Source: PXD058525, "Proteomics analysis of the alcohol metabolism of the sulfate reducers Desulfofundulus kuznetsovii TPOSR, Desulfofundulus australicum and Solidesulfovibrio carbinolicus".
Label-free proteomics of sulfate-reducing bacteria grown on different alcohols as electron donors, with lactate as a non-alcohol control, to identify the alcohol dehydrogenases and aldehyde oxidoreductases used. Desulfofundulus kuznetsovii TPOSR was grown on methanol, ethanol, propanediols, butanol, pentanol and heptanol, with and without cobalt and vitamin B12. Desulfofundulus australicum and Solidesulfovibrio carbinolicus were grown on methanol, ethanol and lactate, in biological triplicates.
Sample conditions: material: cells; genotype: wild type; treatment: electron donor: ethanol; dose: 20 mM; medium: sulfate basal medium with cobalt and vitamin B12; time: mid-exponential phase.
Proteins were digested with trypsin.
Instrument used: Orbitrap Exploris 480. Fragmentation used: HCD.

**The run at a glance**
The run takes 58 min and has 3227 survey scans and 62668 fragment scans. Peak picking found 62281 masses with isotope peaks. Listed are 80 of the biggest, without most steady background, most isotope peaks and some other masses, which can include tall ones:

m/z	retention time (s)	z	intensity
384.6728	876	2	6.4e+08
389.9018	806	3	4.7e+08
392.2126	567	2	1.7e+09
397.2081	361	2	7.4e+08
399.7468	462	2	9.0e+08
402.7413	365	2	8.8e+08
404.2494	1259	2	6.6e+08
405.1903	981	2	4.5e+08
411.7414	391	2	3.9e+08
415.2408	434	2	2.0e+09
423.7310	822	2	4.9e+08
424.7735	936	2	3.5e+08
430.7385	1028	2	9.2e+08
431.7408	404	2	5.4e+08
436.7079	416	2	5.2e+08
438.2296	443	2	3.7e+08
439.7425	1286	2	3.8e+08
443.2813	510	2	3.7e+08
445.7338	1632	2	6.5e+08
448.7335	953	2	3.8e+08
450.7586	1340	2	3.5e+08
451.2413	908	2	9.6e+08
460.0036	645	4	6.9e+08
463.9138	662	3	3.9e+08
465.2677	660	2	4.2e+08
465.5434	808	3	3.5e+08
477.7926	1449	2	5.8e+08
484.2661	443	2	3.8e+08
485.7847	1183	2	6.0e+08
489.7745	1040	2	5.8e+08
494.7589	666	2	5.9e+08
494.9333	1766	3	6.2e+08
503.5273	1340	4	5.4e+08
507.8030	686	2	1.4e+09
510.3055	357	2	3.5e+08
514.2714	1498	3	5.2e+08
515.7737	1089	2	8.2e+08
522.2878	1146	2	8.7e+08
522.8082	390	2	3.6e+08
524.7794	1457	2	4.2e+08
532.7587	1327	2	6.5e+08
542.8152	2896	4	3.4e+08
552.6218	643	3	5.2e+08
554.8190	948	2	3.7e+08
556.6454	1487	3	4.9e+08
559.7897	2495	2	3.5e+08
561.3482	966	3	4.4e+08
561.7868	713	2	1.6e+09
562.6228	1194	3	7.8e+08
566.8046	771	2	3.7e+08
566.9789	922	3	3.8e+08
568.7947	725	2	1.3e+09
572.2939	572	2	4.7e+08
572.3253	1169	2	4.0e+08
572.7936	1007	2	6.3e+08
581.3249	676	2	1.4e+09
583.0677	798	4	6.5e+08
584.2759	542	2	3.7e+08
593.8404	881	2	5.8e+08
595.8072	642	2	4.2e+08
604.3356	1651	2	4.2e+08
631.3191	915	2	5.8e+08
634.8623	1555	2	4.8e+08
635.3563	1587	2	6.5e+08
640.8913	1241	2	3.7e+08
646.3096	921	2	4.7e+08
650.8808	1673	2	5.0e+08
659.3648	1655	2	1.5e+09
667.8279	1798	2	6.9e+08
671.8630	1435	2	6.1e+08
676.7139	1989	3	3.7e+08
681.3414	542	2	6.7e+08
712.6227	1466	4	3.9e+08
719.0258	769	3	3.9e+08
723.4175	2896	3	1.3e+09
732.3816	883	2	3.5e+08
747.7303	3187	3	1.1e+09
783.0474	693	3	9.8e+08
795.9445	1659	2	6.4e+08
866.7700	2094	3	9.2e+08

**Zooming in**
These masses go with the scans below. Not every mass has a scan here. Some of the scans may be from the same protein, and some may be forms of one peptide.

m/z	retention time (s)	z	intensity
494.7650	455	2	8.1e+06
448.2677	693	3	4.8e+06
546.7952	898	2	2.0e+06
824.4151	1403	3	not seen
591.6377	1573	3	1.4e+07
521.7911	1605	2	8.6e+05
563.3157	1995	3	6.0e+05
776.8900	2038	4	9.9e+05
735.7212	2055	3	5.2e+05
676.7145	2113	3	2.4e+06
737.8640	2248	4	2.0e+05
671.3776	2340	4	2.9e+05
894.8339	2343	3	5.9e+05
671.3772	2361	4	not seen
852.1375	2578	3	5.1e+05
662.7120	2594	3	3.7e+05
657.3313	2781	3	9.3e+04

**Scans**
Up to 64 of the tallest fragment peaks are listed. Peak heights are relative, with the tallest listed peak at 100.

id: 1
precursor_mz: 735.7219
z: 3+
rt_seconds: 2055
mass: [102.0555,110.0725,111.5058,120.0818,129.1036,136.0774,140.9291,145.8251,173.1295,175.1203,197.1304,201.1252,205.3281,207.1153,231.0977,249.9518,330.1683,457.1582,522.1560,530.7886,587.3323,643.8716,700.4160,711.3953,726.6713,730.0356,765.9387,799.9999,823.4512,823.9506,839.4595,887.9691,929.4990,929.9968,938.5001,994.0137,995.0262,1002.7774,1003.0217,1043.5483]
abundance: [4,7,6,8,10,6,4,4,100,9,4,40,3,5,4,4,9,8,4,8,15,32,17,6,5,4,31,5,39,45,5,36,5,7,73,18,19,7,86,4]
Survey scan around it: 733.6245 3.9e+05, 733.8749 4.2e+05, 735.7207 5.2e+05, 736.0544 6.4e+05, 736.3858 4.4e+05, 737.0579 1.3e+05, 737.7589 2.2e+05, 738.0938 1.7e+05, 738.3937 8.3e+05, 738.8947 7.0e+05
Peptide call: SLETEDMLLLNRVNSPAFR
Probability: 99%
From: Enoyl-CoA hydratase/isomerase family protein (C3Y92_15150, A0A4P6HMN6, Solidesulfovibrio carbinolicus)
Ion assignments: Imm-E at 102.0555, Imm-F at 120.0818, a(2) at 173.1295, y(1) at 175.1203, b(2) at 201.1252, internal ET at 231.0977, b(3) at 330.1683, y(9)²⁺ at 530.7886, y(10)²⁺ at 587.3323, y(11)²⁺ at 643.8716, y(12)²⁺ at 700.4160, y(13)²⁺ at 765.9387, y(14)²⁺ at 823.4512, y(14)²⁺ iso1 at 823.9506, y(15)²⁺ at 887.9691, y(8)-NH3 at 929.4990, y(16)²⁺ at 938.5001, y(17)-H2O²⁺ at 994.0137, y(17)²⁺ at 1003.0217, y(9)-NH3 at 1043.5483

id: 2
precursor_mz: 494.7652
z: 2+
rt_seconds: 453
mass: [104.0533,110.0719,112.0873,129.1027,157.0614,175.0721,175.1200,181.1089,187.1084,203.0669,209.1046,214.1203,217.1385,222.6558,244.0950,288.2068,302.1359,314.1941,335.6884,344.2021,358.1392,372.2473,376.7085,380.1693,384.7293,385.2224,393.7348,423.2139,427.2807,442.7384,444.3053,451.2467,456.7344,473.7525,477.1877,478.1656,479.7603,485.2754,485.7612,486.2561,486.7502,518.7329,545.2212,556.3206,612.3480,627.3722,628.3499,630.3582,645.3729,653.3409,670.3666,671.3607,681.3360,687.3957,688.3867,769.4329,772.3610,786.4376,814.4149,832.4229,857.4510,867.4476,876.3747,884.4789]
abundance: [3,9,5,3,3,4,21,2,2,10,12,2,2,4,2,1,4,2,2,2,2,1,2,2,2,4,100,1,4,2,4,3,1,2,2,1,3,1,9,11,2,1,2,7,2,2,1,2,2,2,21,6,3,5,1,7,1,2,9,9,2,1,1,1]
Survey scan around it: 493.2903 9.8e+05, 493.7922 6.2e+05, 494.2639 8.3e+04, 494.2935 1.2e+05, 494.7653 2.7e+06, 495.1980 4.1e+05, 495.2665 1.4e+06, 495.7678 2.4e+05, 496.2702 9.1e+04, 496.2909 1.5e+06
Peptide call: SDVNELRR
Probability: 99%
From: Enoyl-CoA hydratase/isomerase family protein (C3Y92_15150, A0A4P6HMN6, Solidesulfovibrio carbinolicus)
Ion assignments: Imm-R-NH3 at 112.0873, a(2) at 175.0721, y(1) at 175.1200, b(2) at 203.0669, internal VN at 214.1203, internal NE at 244.0950, b(3) at 302.1359, y(2)-NH3 at 314.1941, y(5)-NH3²⁺ at 335.6884, y(5)²⁺ at 344.2021, y(6)-H2O²⁺ at 384.7293, y(6)-NH3²⁺ at 385.2224, y(6)²⁺ at 393.7348, y(3)-NH3 at 427.2807, y(7)-NH3²⁺ at 442.7384, y(3) at 444.3053, y(7)²⁺ at 451.2467, prec-H2O²⁺ at 485.7612, prec-NH3²⁺ at 486.2561, b(5) at 545.2212, y(4)-NH3 at 556.3206, y(5)-NH3 at 670.3666, y(5) at 687.3957, y(6)-NH3 at 769.4329, b(7) at 814.4149

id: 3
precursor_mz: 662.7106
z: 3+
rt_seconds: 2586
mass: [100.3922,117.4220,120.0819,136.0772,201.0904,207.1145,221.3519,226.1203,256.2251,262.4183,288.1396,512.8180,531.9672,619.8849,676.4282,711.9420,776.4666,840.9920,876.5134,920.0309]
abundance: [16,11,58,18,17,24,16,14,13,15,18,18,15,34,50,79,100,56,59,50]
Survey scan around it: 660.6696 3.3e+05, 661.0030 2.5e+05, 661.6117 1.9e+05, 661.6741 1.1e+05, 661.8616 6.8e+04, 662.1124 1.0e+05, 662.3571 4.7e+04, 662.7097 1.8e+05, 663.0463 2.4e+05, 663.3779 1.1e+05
Peptide call: FSAEEALTLGIVDRIVPR
Probability: 90%
From: Enoyl-CoA hydratase/isomerase family protein (C3Y92_15150, A0A4P6HMN6, Solidesulfovibrio carbinolicus)
Ion assignments: Imm-F at 120.0819, a(2) at 207.1145, b(3)-H2O at 288.1396, y(9)²⁺ at 512.8180, y(11)²⁺ at 619.8849, y(12)²⁺ at 676.4282, y(13)²⁺ at 711.9420, y(14)²⁺ at 776.4666, y(15)²⁺ at 840.9920, y(16)²⁺ at 876.5134, y(17)²⁺ at 920.0309

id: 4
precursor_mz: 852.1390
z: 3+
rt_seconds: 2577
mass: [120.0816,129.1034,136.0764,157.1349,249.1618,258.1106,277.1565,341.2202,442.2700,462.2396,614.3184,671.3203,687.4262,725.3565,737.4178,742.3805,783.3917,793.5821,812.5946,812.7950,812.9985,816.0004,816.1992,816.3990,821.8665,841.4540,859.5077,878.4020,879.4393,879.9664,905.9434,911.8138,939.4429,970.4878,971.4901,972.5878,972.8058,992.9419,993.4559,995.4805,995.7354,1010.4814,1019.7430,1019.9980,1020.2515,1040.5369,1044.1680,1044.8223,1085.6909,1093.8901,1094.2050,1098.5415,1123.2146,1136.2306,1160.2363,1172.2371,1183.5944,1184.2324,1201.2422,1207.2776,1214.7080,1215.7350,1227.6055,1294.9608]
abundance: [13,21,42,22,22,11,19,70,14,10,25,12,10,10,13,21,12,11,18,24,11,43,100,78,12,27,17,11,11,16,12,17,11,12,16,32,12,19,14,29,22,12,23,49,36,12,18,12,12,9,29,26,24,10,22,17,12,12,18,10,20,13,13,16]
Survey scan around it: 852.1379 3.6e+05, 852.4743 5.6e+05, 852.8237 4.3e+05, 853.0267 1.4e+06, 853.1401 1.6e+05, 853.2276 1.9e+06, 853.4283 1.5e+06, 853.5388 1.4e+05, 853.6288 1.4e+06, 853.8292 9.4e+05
Peptide call: KAFLVGAATIIELEQEVQGDTPPK
Probability: 99%
From: Uncharacterized protein (C3Y92_05085, A0A4P6HZ48, Solidesulfovibrio carbinolicus)
Ion assignments: Imm-F at 120.0816, y(1)-H2O at 129.1034, y(3) at 341.2202, y(4) at 442.2700, y(6) at 614.3184, b(7) at 687.4262, y(7)-NH3 at 725.3565, y(7) at 742.3805, y(14)-NH3²⁺ at 783.3917, y(8) at 841.4540, b(9) at 859.5077, y(9) at 970.4878, b(10) at 972.5878, b(11) at 1085.6909, y(10) at 1098.5415, b(12) at 1214.7080, y(11) at 1227.6055

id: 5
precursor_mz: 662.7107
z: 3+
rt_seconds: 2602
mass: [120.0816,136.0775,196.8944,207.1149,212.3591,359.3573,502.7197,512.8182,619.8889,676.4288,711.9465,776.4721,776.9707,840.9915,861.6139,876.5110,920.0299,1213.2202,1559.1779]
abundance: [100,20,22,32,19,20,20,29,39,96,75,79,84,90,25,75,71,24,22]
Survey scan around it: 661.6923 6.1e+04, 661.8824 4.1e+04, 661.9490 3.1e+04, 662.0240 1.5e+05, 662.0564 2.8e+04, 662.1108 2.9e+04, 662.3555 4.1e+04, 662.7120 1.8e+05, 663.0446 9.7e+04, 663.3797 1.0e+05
Same precursor as scan 3 and at about the same time. The peaks in common include that scan's y(9)²⁺, y(11)²⁺, y(12)²⁺, y(13)²⁺, y(14)²⁺, y(15)²⁺, y(16)²⁺ and y(17)²⁺.
Peptide call: FSAEEALTLGIVDRIVPR
Probability: 90%
From: Enoyl-CoA hydratase/isomerase family protein (C3Y92_15150, A0A4P6HMN6, Solidesulfovibrio carbinolicus)
Ion assignments: Imm-F at 120.0816, a(2) at 207.1149, y(9)²⁺ at 512.8182, y(11)²⁺ at 619.8889, y(12)²⁺ at 676.4288, y(13)²⁺ at 711.9465, y(14)²⁺ at 776.4721, y(14)²⁺ iso1 at 776.9707, y(15)²⁺ at 840.9915, y(16)²⁺ at 876.5110, y(17)²⁺ at 920.0299

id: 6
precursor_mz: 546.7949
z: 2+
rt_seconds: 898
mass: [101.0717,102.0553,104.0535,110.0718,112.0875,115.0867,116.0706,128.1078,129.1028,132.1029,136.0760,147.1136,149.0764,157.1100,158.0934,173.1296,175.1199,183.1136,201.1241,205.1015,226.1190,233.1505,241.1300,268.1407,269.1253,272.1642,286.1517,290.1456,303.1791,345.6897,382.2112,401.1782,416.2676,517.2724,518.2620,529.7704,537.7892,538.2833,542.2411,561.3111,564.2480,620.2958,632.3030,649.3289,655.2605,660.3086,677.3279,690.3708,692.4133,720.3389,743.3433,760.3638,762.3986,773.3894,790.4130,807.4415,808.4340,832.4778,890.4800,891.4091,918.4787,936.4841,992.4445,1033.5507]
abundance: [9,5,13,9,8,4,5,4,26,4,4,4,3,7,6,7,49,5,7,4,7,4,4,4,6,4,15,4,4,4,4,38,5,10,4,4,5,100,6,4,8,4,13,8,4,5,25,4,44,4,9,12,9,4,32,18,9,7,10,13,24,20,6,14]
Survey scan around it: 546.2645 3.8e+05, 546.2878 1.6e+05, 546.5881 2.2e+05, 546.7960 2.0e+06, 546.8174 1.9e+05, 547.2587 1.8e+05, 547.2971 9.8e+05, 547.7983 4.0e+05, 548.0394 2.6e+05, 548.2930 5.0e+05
Peptide call: REDYLLQR
Probability: 99%
From: Enoyl-CoA hydratase/isomerase family protein (C3Y92_15150, A0A4P6HMN6, Solidesulfovibrio carbinolicus)
Ion assignments: Imm-Q at 101.0717, Imm-E at 102.0553, Imm-R-NH3 at 112.0875, Imm-Y at 136.0760, y(1)-H2O at 157.1100, y(1)-NH3 at 158.0934, y(1) at 175.1199, b(2)-H2O at 268.1407, b(2)-NH3 at 269.1253, b(2) at 286.1517, y(2) at 303.1791, b(3) at 401.1782, y(3) at 416.2676, prec-H2O²⁺ at 537.7892, prec-NH3²⁺ at 538.2833, b(4) at 564.2480, b(5)-NH3 at 660.3086, b(5) at 677.3279, y(5) at 692.4133, b(6)-NH3 at 773.3894, b(6) at 790.4130, y(6) at 807.4415, a(7) at 890.4800, b(7) at 918.4787, y(7) at 936.4841

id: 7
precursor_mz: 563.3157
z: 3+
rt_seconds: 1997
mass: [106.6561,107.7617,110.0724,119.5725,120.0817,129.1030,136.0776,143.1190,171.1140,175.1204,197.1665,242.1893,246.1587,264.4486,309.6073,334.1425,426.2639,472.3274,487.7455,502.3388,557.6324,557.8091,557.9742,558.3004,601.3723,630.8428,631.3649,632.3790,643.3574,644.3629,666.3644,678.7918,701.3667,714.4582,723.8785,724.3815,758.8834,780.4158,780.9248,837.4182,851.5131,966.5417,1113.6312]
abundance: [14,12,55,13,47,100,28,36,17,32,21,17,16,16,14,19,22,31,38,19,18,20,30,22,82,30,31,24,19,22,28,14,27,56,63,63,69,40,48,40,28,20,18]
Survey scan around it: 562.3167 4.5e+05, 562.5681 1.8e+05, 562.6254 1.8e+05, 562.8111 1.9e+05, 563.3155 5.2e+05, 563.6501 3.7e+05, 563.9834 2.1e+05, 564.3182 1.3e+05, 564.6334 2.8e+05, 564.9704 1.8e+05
Peptide call: KIDAFFDHLEIIAR
Probability: 99%
From: Enoyl-CoA hydratase/isomerase family protein (C3Y92_15150, A0A4P6HMN6, Solidesulfovibrio carbinolicus)
Ion assignments: Imm-H at 110.0724, Imm-F at 120.0817, y(1) at 175.1204, b(2) at 242.1893, y(2) at 246.1587, internal DAF at 334.1425, y(7)²⁺ at 426.2639, y(4) at 472.3274, b(8)²⁺ at 487.7455, prec-NH3³⁺ at 557.6324, b(5)-NH3 at 558.3004, y(5) at 601.3723, y(10)²⁺ at 630.8428, y(11)²⁺ at 666.3644, y(6) at 714.4582, y(12)²⁺ at 723.8785, y(12)²⁺ iso1 at 724.3815, y(13)²⁺ at 780.4158, b(7) at 837.4182, y(7) at 851.5131, y(8) at 966.5417, y(9) at 1113.6312

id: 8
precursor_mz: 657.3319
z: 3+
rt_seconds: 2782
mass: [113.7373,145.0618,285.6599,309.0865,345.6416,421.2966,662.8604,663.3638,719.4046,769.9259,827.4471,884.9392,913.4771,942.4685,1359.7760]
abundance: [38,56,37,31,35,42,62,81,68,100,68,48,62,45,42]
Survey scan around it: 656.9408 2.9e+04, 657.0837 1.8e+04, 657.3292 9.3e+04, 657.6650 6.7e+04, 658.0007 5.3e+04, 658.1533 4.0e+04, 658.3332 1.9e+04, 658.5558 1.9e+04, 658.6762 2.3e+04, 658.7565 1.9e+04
Peptide call: SGGDDTLEFFEALIGSRR
Probability: 90%
From: Enoyl-CoA hydratase/isomerase family protein (C3Y92_15150, A0A4P6HMN6, Solidesulfovibrio carbinolicus)
Ion assignments: b(2) at 145.0618, y(11)²⁺ at 662.8604, y(11)²⁺ iso1 at 663.3638, y(12)²⁺ at 719.4046, y(13)²⁺ at 769.9259, y(14)²⁺ at 827.4471, y(16)²⁺ at 913.4771

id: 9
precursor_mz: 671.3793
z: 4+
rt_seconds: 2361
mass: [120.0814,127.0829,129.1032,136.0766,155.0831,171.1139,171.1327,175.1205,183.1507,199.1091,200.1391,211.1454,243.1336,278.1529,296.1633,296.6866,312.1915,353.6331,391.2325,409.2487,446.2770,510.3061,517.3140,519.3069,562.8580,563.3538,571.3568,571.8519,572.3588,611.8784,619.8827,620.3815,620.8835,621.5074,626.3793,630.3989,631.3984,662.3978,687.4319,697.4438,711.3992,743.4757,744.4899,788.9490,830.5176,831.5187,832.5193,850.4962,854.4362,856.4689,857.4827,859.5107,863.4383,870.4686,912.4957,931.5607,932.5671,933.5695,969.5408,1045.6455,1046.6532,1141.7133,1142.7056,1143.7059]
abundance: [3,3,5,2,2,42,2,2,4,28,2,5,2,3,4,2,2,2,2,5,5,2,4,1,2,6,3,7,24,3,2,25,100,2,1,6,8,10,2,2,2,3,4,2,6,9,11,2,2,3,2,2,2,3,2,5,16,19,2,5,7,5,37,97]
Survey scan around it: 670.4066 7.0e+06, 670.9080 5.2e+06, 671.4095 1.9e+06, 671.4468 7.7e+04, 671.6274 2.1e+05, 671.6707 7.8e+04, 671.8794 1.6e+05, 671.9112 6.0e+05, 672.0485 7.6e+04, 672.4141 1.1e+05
Relative to scan 4, the neutral mass is about 128.09 Da heavier. Recurring here: that scan's b(7) and b(9). Moved by the same mass: that scan's y(7) to 870.4686 (y(8) here), y(8) to 969.5408 (y(9) here).
Peptide call: KAFLVGAATIIELEQEVQGDTPPKK
Probability: 60%
From: Uncharacterized protein (C3Y92_05085, A0A4P6HZ48, Solidesulfovibrio carbinolicus), if the peptide is right
Ion assignments: Imm-F at 120.0814, y(1)-H2O at 129.1032, b(2) at 200.1391, b(7) at 687.4319, a(9) at 831.5187, b(16)²⁺ at 857.4827, b(9) at 859.5107, y(8) at 870.4686, y(16)²⁺ at 912.4957, y(9) at 969.5408
Looks chimeric with: TPPLTSILAGITR (2+), giving y(1) at 175.1205, b(2) at 199.1091, b(3) at 296.1633, b(4) at 409.2487, y(4) at 446.2770, y(5) at 517.3140, y(6) at 630.3989, y(7) at 743.4757, y(8) at 830.5176, y(9) at 931.5607

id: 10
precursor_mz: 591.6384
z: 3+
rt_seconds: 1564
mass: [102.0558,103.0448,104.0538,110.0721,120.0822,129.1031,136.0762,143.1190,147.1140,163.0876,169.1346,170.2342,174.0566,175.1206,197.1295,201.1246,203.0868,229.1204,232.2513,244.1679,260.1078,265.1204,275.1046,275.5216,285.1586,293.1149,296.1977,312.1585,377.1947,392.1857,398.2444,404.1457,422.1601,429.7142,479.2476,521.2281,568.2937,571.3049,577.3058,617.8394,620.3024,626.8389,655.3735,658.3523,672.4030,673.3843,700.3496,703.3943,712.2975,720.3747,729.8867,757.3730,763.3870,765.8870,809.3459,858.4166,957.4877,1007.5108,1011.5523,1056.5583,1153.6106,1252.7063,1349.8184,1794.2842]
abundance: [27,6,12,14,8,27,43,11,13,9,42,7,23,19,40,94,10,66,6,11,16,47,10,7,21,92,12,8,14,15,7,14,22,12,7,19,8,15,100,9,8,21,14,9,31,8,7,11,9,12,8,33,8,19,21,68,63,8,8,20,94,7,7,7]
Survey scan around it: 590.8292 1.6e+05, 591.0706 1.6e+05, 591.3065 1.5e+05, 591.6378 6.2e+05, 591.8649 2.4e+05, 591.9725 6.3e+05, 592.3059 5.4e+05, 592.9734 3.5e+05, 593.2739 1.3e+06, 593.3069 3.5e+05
Peptide call: VEYEVPVVTGEHWTK
Probability: 99%
From: Uncharacterized protein (C3Y92_05085, A0A4P6HZ48, Solidesulfovibrio carbinolicus)
Ion assignments: Imm-E at 102.0558, Imm-H at 110.0721, y(1)-H2O at 129.1031, Imm-Y at 136.0762, y(1) at 147.1140, internal VP-CO at 169.1346, internal VP at 197.1295, a(2) at 201.1246, b(2) at 229.1204, internal EY-CO at 265.1204, internal EY-H2O at 275.1046, internal EY at 293.1149, internal VPV at 296.1977, b(3) at 392.1857, internal EYE-H2O at 404.1457, internal EYE at 422.1601, y(7)²⁺ at 429.7142, y(8)²⁺ at 479.2476, b(4) at 521.2281, y(4) at 571.3049, y(10)²⁺ at 577.3058, y(11)-H2O²⁺ at 617.8394, b(5) at 620.3024, y(11)²⁺ at 626.8389, y(5) at 700.3496, y(6) at 757.3730, y(7) at 858.4166, y(8) at 957.4877, y(9) at 1056.5583, y(10) at 1153.6106

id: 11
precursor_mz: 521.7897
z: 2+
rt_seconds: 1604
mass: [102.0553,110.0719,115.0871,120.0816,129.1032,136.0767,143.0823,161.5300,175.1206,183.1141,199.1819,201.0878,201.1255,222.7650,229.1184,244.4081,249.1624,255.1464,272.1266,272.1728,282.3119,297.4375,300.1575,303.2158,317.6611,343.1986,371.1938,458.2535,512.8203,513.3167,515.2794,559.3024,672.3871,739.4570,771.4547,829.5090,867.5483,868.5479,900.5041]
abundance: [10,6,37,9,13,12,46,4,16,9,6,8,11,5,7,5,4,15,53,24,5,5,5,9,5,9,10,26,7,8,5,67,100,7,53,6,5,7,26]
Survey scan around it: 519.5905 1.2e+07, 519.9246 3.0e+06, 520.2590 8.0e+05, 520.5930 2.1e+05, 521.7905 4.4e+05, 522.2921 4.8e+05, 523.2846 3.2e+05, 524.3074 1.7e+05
Peptide call: AAEVLTWPR
Probability: 99%
From: Enoyl-CoA hydratase/isomerase family protein (C3Y92_15150, A0A4P6HMN6, Solidesulfovibrio carbinolicus)
Ion assignments: Imm-E at 102.0553, a(2) at 115.0871, b(2) at 143.0823, y(1) at 175.1206, internal AE at 201.0878, internal EV-CO at 201.1255, internal EV at 229.1184, y(2)-NH3 at 255.1464, b(3) at 272.1266, y(2) at 272.1728, internal AEV at 300.1575, a(4) at 343.1986, b(4) at 371.1938, y(3) at 458.2535, y(4) at 559.3024, y(5) at 672.3871, y(6) at 771.4547, y(7) at 900.5041

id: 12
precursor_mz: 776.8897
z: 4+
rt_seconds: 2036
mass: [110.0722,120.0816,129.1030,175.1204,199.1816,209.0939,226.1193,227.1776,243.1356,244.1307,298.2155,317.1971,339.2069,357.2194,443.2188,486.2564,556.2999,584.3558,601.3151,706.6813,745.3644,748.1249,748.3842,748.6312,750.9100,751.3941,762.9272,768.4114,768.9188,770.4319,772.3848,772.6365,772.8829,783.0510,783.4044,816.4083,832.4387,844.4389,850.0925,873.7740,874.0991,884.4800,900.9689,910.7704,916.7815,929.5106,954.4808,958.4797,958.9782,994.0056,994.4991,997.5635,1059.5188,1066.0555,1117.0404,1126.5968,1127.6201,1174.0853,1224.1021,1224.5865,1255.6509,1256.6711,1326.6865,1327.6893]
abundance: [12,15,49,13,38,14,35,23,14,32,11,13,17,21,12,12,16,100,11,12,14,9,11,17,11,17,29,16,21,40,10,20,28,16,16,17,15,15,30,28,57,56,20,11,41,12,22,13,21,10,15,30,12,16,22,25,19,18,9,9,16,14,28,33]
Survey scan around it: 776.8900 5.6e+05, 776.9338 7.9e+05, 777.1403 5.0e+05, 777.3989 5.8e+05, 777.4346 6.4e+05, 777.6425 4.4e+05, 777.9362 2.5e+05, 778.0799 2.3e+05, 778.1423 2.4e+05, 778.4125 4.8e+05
Peptide call: DKLEATTLDMADHYQEEQVAAMLAVRR
Probability: 99%
From: Enoyl-CoA hydratase/isomerase family protein (C3Y92_15150, A0A4P6HMN6, Solidesulfovibrio carbinolicus)
Ion assignments: Imm-H at 110.0722, y(1) at 175.1204, b(2)-H2O at 226.1193, b(2) at 244.1307, b(3)-H2O at 339.2069, b(3) at 357.2194, b(4) at 486.2564, y(18)³⁺ at 706.6813, y(13)²⁺ at 750.9100, prec-H2O⁴⁺ at 772.3848, prec-NH3⁴⁺ at 772.6365, prec-NH3⁴⁺ iso1 at 772.8829, y(21)³⁺ at 816.4083, y(14)²⁺ at 832.4387, y(22)³⁺ at 850.0925, y(23)³⁺ at 873.7740, y(15)²⁺ at 900.9689, y(24)³⁺ at 916.7815, y(25)³⁺ at 954.4808, y(16)²⁺ at 958.4797, y(16)²⁺ iso1 at 958.9782, y(17)²⁺ at 994.0056, y(17)²⁺ iso1 at 994.4991, y(18)²⁺ at 1059.5188, y(19)²⁺ at 1117.0404, y(21)²⁺ at 1224.1021
Looks chimeric with: LIAEELNWPAVAAR (2+), giving b(2) at 227.1776, b(3) at 298.2155, y(3) at 317.1971, b(5) at 556.2999, y(6) at 584.3558, y(7) at 770.4319, y(8) at 884.4800, y(9) at 997.5635, y(11) at 1255.6509, y(12) at 1326.6865

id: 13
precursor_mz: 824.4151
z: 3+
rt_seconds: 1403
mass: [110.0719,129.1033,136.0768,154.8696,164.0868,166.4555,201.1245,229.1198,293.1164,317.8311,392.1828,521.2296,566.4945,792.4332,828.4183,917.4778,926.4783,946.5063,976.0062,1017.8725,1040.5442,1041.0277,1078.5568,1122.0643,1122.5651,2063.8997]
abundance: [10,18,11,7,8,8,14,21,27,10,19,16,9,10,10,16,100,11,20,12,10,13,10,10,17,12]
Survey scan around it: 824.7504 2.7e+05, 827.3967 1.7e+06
Relative to scan 10, the neutral mass is about 698.33 Da heavier. Recurring here: scan 10's b(2), b(3) and b(4). Shifted by that mass, divided by the ion's charge: that scan's y(8)²⁺ to 828.4183 (y(14)²⁺ here), y(10)²⁺ to 926.4783 (y(16)²⁺ here), y(11)²⁺ to 976.0062 (y(17)²⁺ here).
Peptide call: VEYEVPVVTGEHWTKSTPQER
Probability: 90%
From: Uncharacterized protein (C3Y92_05085, A0A4P6HZ48, Solidesulfovibrio carbinolicus)
Ion assignments: Imm-H at 110.0719, Imm-Y at 136.0768, a(2) at 201.1245, b(2) at 229.1198, internal EY at 293.1164, b(3) at 392.1828, b(4) at 521.2296, y(14)²⁺ at 828.4183, y(16)-H2O²⁺ at 917.4778, y(16)²⁺ at 926.4783, y(8) at 946.5063, y(17)²⁺ at 976.0062, y(18)²⁺ at 1040.5442, y(19)²⁺ at 1122.0643, y(19)²⁺ iso1 at 1122.5651

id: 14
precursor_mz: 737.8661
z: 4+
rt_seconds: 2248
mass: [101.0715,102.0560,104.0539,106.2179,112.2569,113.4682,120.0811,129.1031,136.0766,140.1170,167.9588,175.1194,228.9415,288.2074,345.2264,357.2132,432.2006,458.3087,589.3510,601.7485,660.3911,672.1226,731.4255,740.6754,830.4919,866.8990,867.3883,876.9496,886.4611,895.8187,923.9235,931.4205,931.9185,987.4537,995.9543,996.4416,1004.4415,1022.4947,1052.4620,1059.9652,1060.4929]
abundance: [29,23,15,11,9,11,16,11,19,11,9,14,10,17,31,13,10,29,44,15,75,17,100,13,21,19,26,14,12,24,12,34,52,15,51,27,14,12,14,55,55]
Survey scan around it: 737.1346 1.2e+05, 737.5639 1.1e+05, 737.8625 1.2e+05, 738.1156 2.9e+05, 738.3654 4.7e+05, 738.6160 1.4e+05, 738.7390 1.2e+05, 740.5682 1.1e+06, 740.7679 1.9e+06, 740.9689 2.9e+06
Peptide call: DKLEATTLDMADHYQEEQVAAMLAVR
Probability: 90%
From: Enoyl-CoA hydratase/isomerase family protein (C3Y92_15150, A0A4P6HMN6, Solidesulfovibrio carbinolicus)
Ion assignments: Imm-Q at 101.0715, Imm-E at 102.0560, Imm-M at 104.0539, Imm-Y at 136.0766, y(1) at 175.1194, y(3) at 345.2264, b(3) at 357.2132, y(4) at 458.3087, y(5) at 589.3510, y(6) at 660.3911, y(7) at 731.4255, y(8) at 830.4919, b(15)²⁺ at 866.8990, b(16)²⁺ at 931.4205, b(16)²⁺ iso1 at 931.9185, b(17)²⁺ at 995.9543, b(18)²⁺ at 1059.9652

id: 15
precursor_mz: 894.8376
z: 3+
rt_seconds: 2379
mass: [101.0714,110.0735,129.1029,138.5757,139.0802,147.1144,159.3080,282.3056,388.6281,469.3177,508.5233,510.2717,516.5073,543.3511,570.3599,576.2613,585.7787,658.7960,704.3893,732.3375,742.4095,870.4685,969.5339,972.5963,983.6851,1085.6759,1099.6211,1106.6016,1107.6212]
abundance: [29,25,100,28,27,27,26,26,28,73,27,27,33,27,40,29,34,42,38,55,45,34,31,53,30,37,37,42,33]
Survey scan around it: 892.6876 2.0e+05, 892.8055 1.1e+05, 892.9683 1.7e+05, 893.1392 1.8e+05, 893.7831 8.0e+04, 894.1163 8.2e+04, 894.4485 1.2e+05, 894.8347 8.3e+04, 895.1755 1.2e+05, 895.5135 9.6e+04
Against scan 4, this peptide measures about 128.10 Da heavier. The peaks in common include that scan's b(10) and b(11). Moved by the same mass: that scan's y(3) to 469.3177 (y(4) here), y(4) to 570.3599 (y(5) here), y(6) to 742.4095 (y(7) here), y(7) to 870.4685 (y(8) here), y(8) to 969.5339 (y(9) here).
Peptide call: KAFLVGAATIIELEQEVQGDTPPKK
Probability: 90%
From: Uncharacterized protein (C3Y92_05085, A0A4P6HZ48, Solidesulfovibrio carbinolicus)
Ion assignments: Imm-Q at 101.0714, y(1)-H2O at 129.1029, y(1) at 147.1144, y(4) at 469.3177, y(5) at 570.3599, y(7) at 742.4095, y(8) at 870.4685, y(9) at 969.5339, b(10) at 972.5963, b(11) at 1085.6759

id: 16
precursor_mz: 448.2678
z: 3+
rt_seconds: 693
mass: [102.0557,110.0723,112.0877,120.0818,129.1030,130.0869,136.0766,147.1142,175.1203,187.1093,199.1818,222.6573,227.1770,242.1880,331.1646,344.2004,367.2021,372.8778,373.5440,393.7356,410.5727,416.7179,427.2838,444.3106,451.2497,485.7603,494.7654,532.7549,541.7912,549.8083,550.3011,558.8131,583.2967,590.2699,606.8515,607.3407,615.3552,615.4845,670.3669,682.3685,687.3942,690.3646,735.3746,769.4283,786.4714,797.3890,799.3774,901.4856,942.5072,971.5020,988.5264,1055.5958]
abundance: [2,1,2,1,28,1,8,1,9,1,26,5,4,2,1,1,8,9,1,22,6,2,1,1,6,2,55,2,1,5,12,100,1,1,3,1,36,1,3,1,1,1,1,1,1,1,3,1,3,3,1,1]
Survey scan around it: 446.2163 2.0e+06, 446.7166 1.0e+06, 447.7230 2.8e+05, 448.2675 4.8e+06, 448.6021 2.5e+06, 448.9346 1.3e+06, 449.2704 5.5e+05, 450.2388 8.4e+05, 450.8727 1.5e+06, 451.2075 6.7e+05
Against scan 2, this peptide measures about 354.27 Da heavier. Shared peaks include that scan's y(1), y(3), y(5), y(5)²⁺, y(6)²⁺ and y(7)²⁺.
Peptide call: LLKSDVNELRR
Probability: 99%
From: Enoyl-CoA hydratase/isomerase family protein (C3Y92_15150, A0A4P6HMN6, Solidesulfovibrio carbinolicus)
Ion assignments: Imm-E at 102.0557, Imm-R-NH3 at 112.0877, y(1) at 175.1203, a(2) at 199.1818, y(3)²⁺ at 222.6573, b(2) at 227.1770, internal LK at 242.1880, internal KSD at 331.1646, y(5)²⁺ at 344.2004, y(9)³⁺ at 372.8778, y(6)²⁺ at 393.7356, y(10)³⁺ at 410.5727, y(3)-NH3 at 427.2838, y(3) at 444.3106, y(7)²⁺ at 451.2497, y(8)-H2O²⁺ at 485.7603, y(8)²⁺ at 494.7654, y(9)-H2O²⁺ at 549.8083, y(9)-NH3²⁺ at 550.3011, y(9)²⁺ at 558.8131, y(10)²⁺ at 615.3552, y(5)-NH3 at 670.3669, y(5) at 687.3942, y(6) at 786.4714, y(7) at 901.4856, y(8)-NH3 at 971.5020, y(8) at 988.5264

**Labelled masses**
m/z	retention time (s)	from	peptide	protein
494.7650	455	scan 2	SDVNELRR	Enoyl-CoA hydratase/isomerase family protein (A0A4P6HMN6)
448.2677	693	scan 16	LLKSDVNELRR	Enoyl-CoA hydratase/isomerase family protein (A0A4P6HMN6)
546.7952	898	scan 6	REDYLLQR	Enoyl-CoA hydratase/isomerase family protein (A0A4P6HMN6)
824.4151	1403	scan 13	VEYEVPVVTGEHWTKSTPQER	Uncharacterized protein (A0A4P6HZ48)
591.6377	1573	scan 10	VEYEVPVVTGEHWTK	Uncharacterized protein (A0A4P6HZ48)
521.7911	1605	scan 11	AAEVLTWPR	Enoyl-CoA hydratase/isomerase family protein (A0A4P6HMN6)
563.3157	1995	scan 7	KIDAFFDHLEIIAR	Enoyl-CoA hydratase/isomerase family protein (A0A4P6HMN6)
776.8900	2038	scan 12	DKLEATTLDMADHYQEEQVAAMLAVRR	Enoyl-CoA hydratase/isomerase family protein (A0A4P6HMN6)
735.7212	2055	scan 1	SLETEDMLLLNRVNSPAFR	Enoyl-CoA hydratase/isomerase family protein (A0A4P6HMN6)
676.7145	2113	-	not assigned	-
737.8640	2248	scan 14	DKLEATTLDMADHYQEEQVAAMLAVR	Enoyl-CoA hydratase/isomerase family protein (A0A4P6HMN6)
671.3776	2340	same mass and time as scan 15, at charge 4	KAFLVGAATIIELEQEVQGDTPPKK	Uncharacterized protein (A0A4P6HZ48)
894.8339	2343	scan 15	KAFLVGAATIIELEQEVQGDTPPKK	Uncharacterized protein (A0A4P6HZ48)
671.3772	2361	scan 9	KAFLVGAATIIELEQEVQGDTPPKK (uncertain)	Uncharacterized protein (A0A4P6HZ48), if the peptide is right
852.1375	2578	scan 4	KAFLVGAATIIELEQEVQGDTPPK	Uncharacterized protein (A0A4P6HZ48)
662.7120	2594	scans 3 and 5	FSAEEALTLGIVDRIVPR	Enoyl-CoA hydratase/isomerase family protein (A0A4P6HMN6)
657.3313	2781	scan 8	SGGDDTLEFFEALIGSRR	Enoyl-CoA hydratase/isomerase family protein (A0A4P6HMN6)

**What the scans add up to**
- Scans 1, 2, 3, 5, 6, 7, 8, 11, 12, 14 and 16: 10 peptides of Enoyl-CoA hydratase/isomerase family protein (C3Y92_15150, A0A4P6HMN6, Solidesulfovibrio carbinolicus). These scans cover residues 40-53, 69-93 and 170-253 of its 265 residues.
- Scans 4, 10, 13 and 15: 4 peptides of Uncharacterized protein (C3Y92_05085, A0A4P6HZ48, Solidesulfovibrio carbinolicus). These scans cover residues 26-71 of its 124 residues. Scan 9 may belong here too.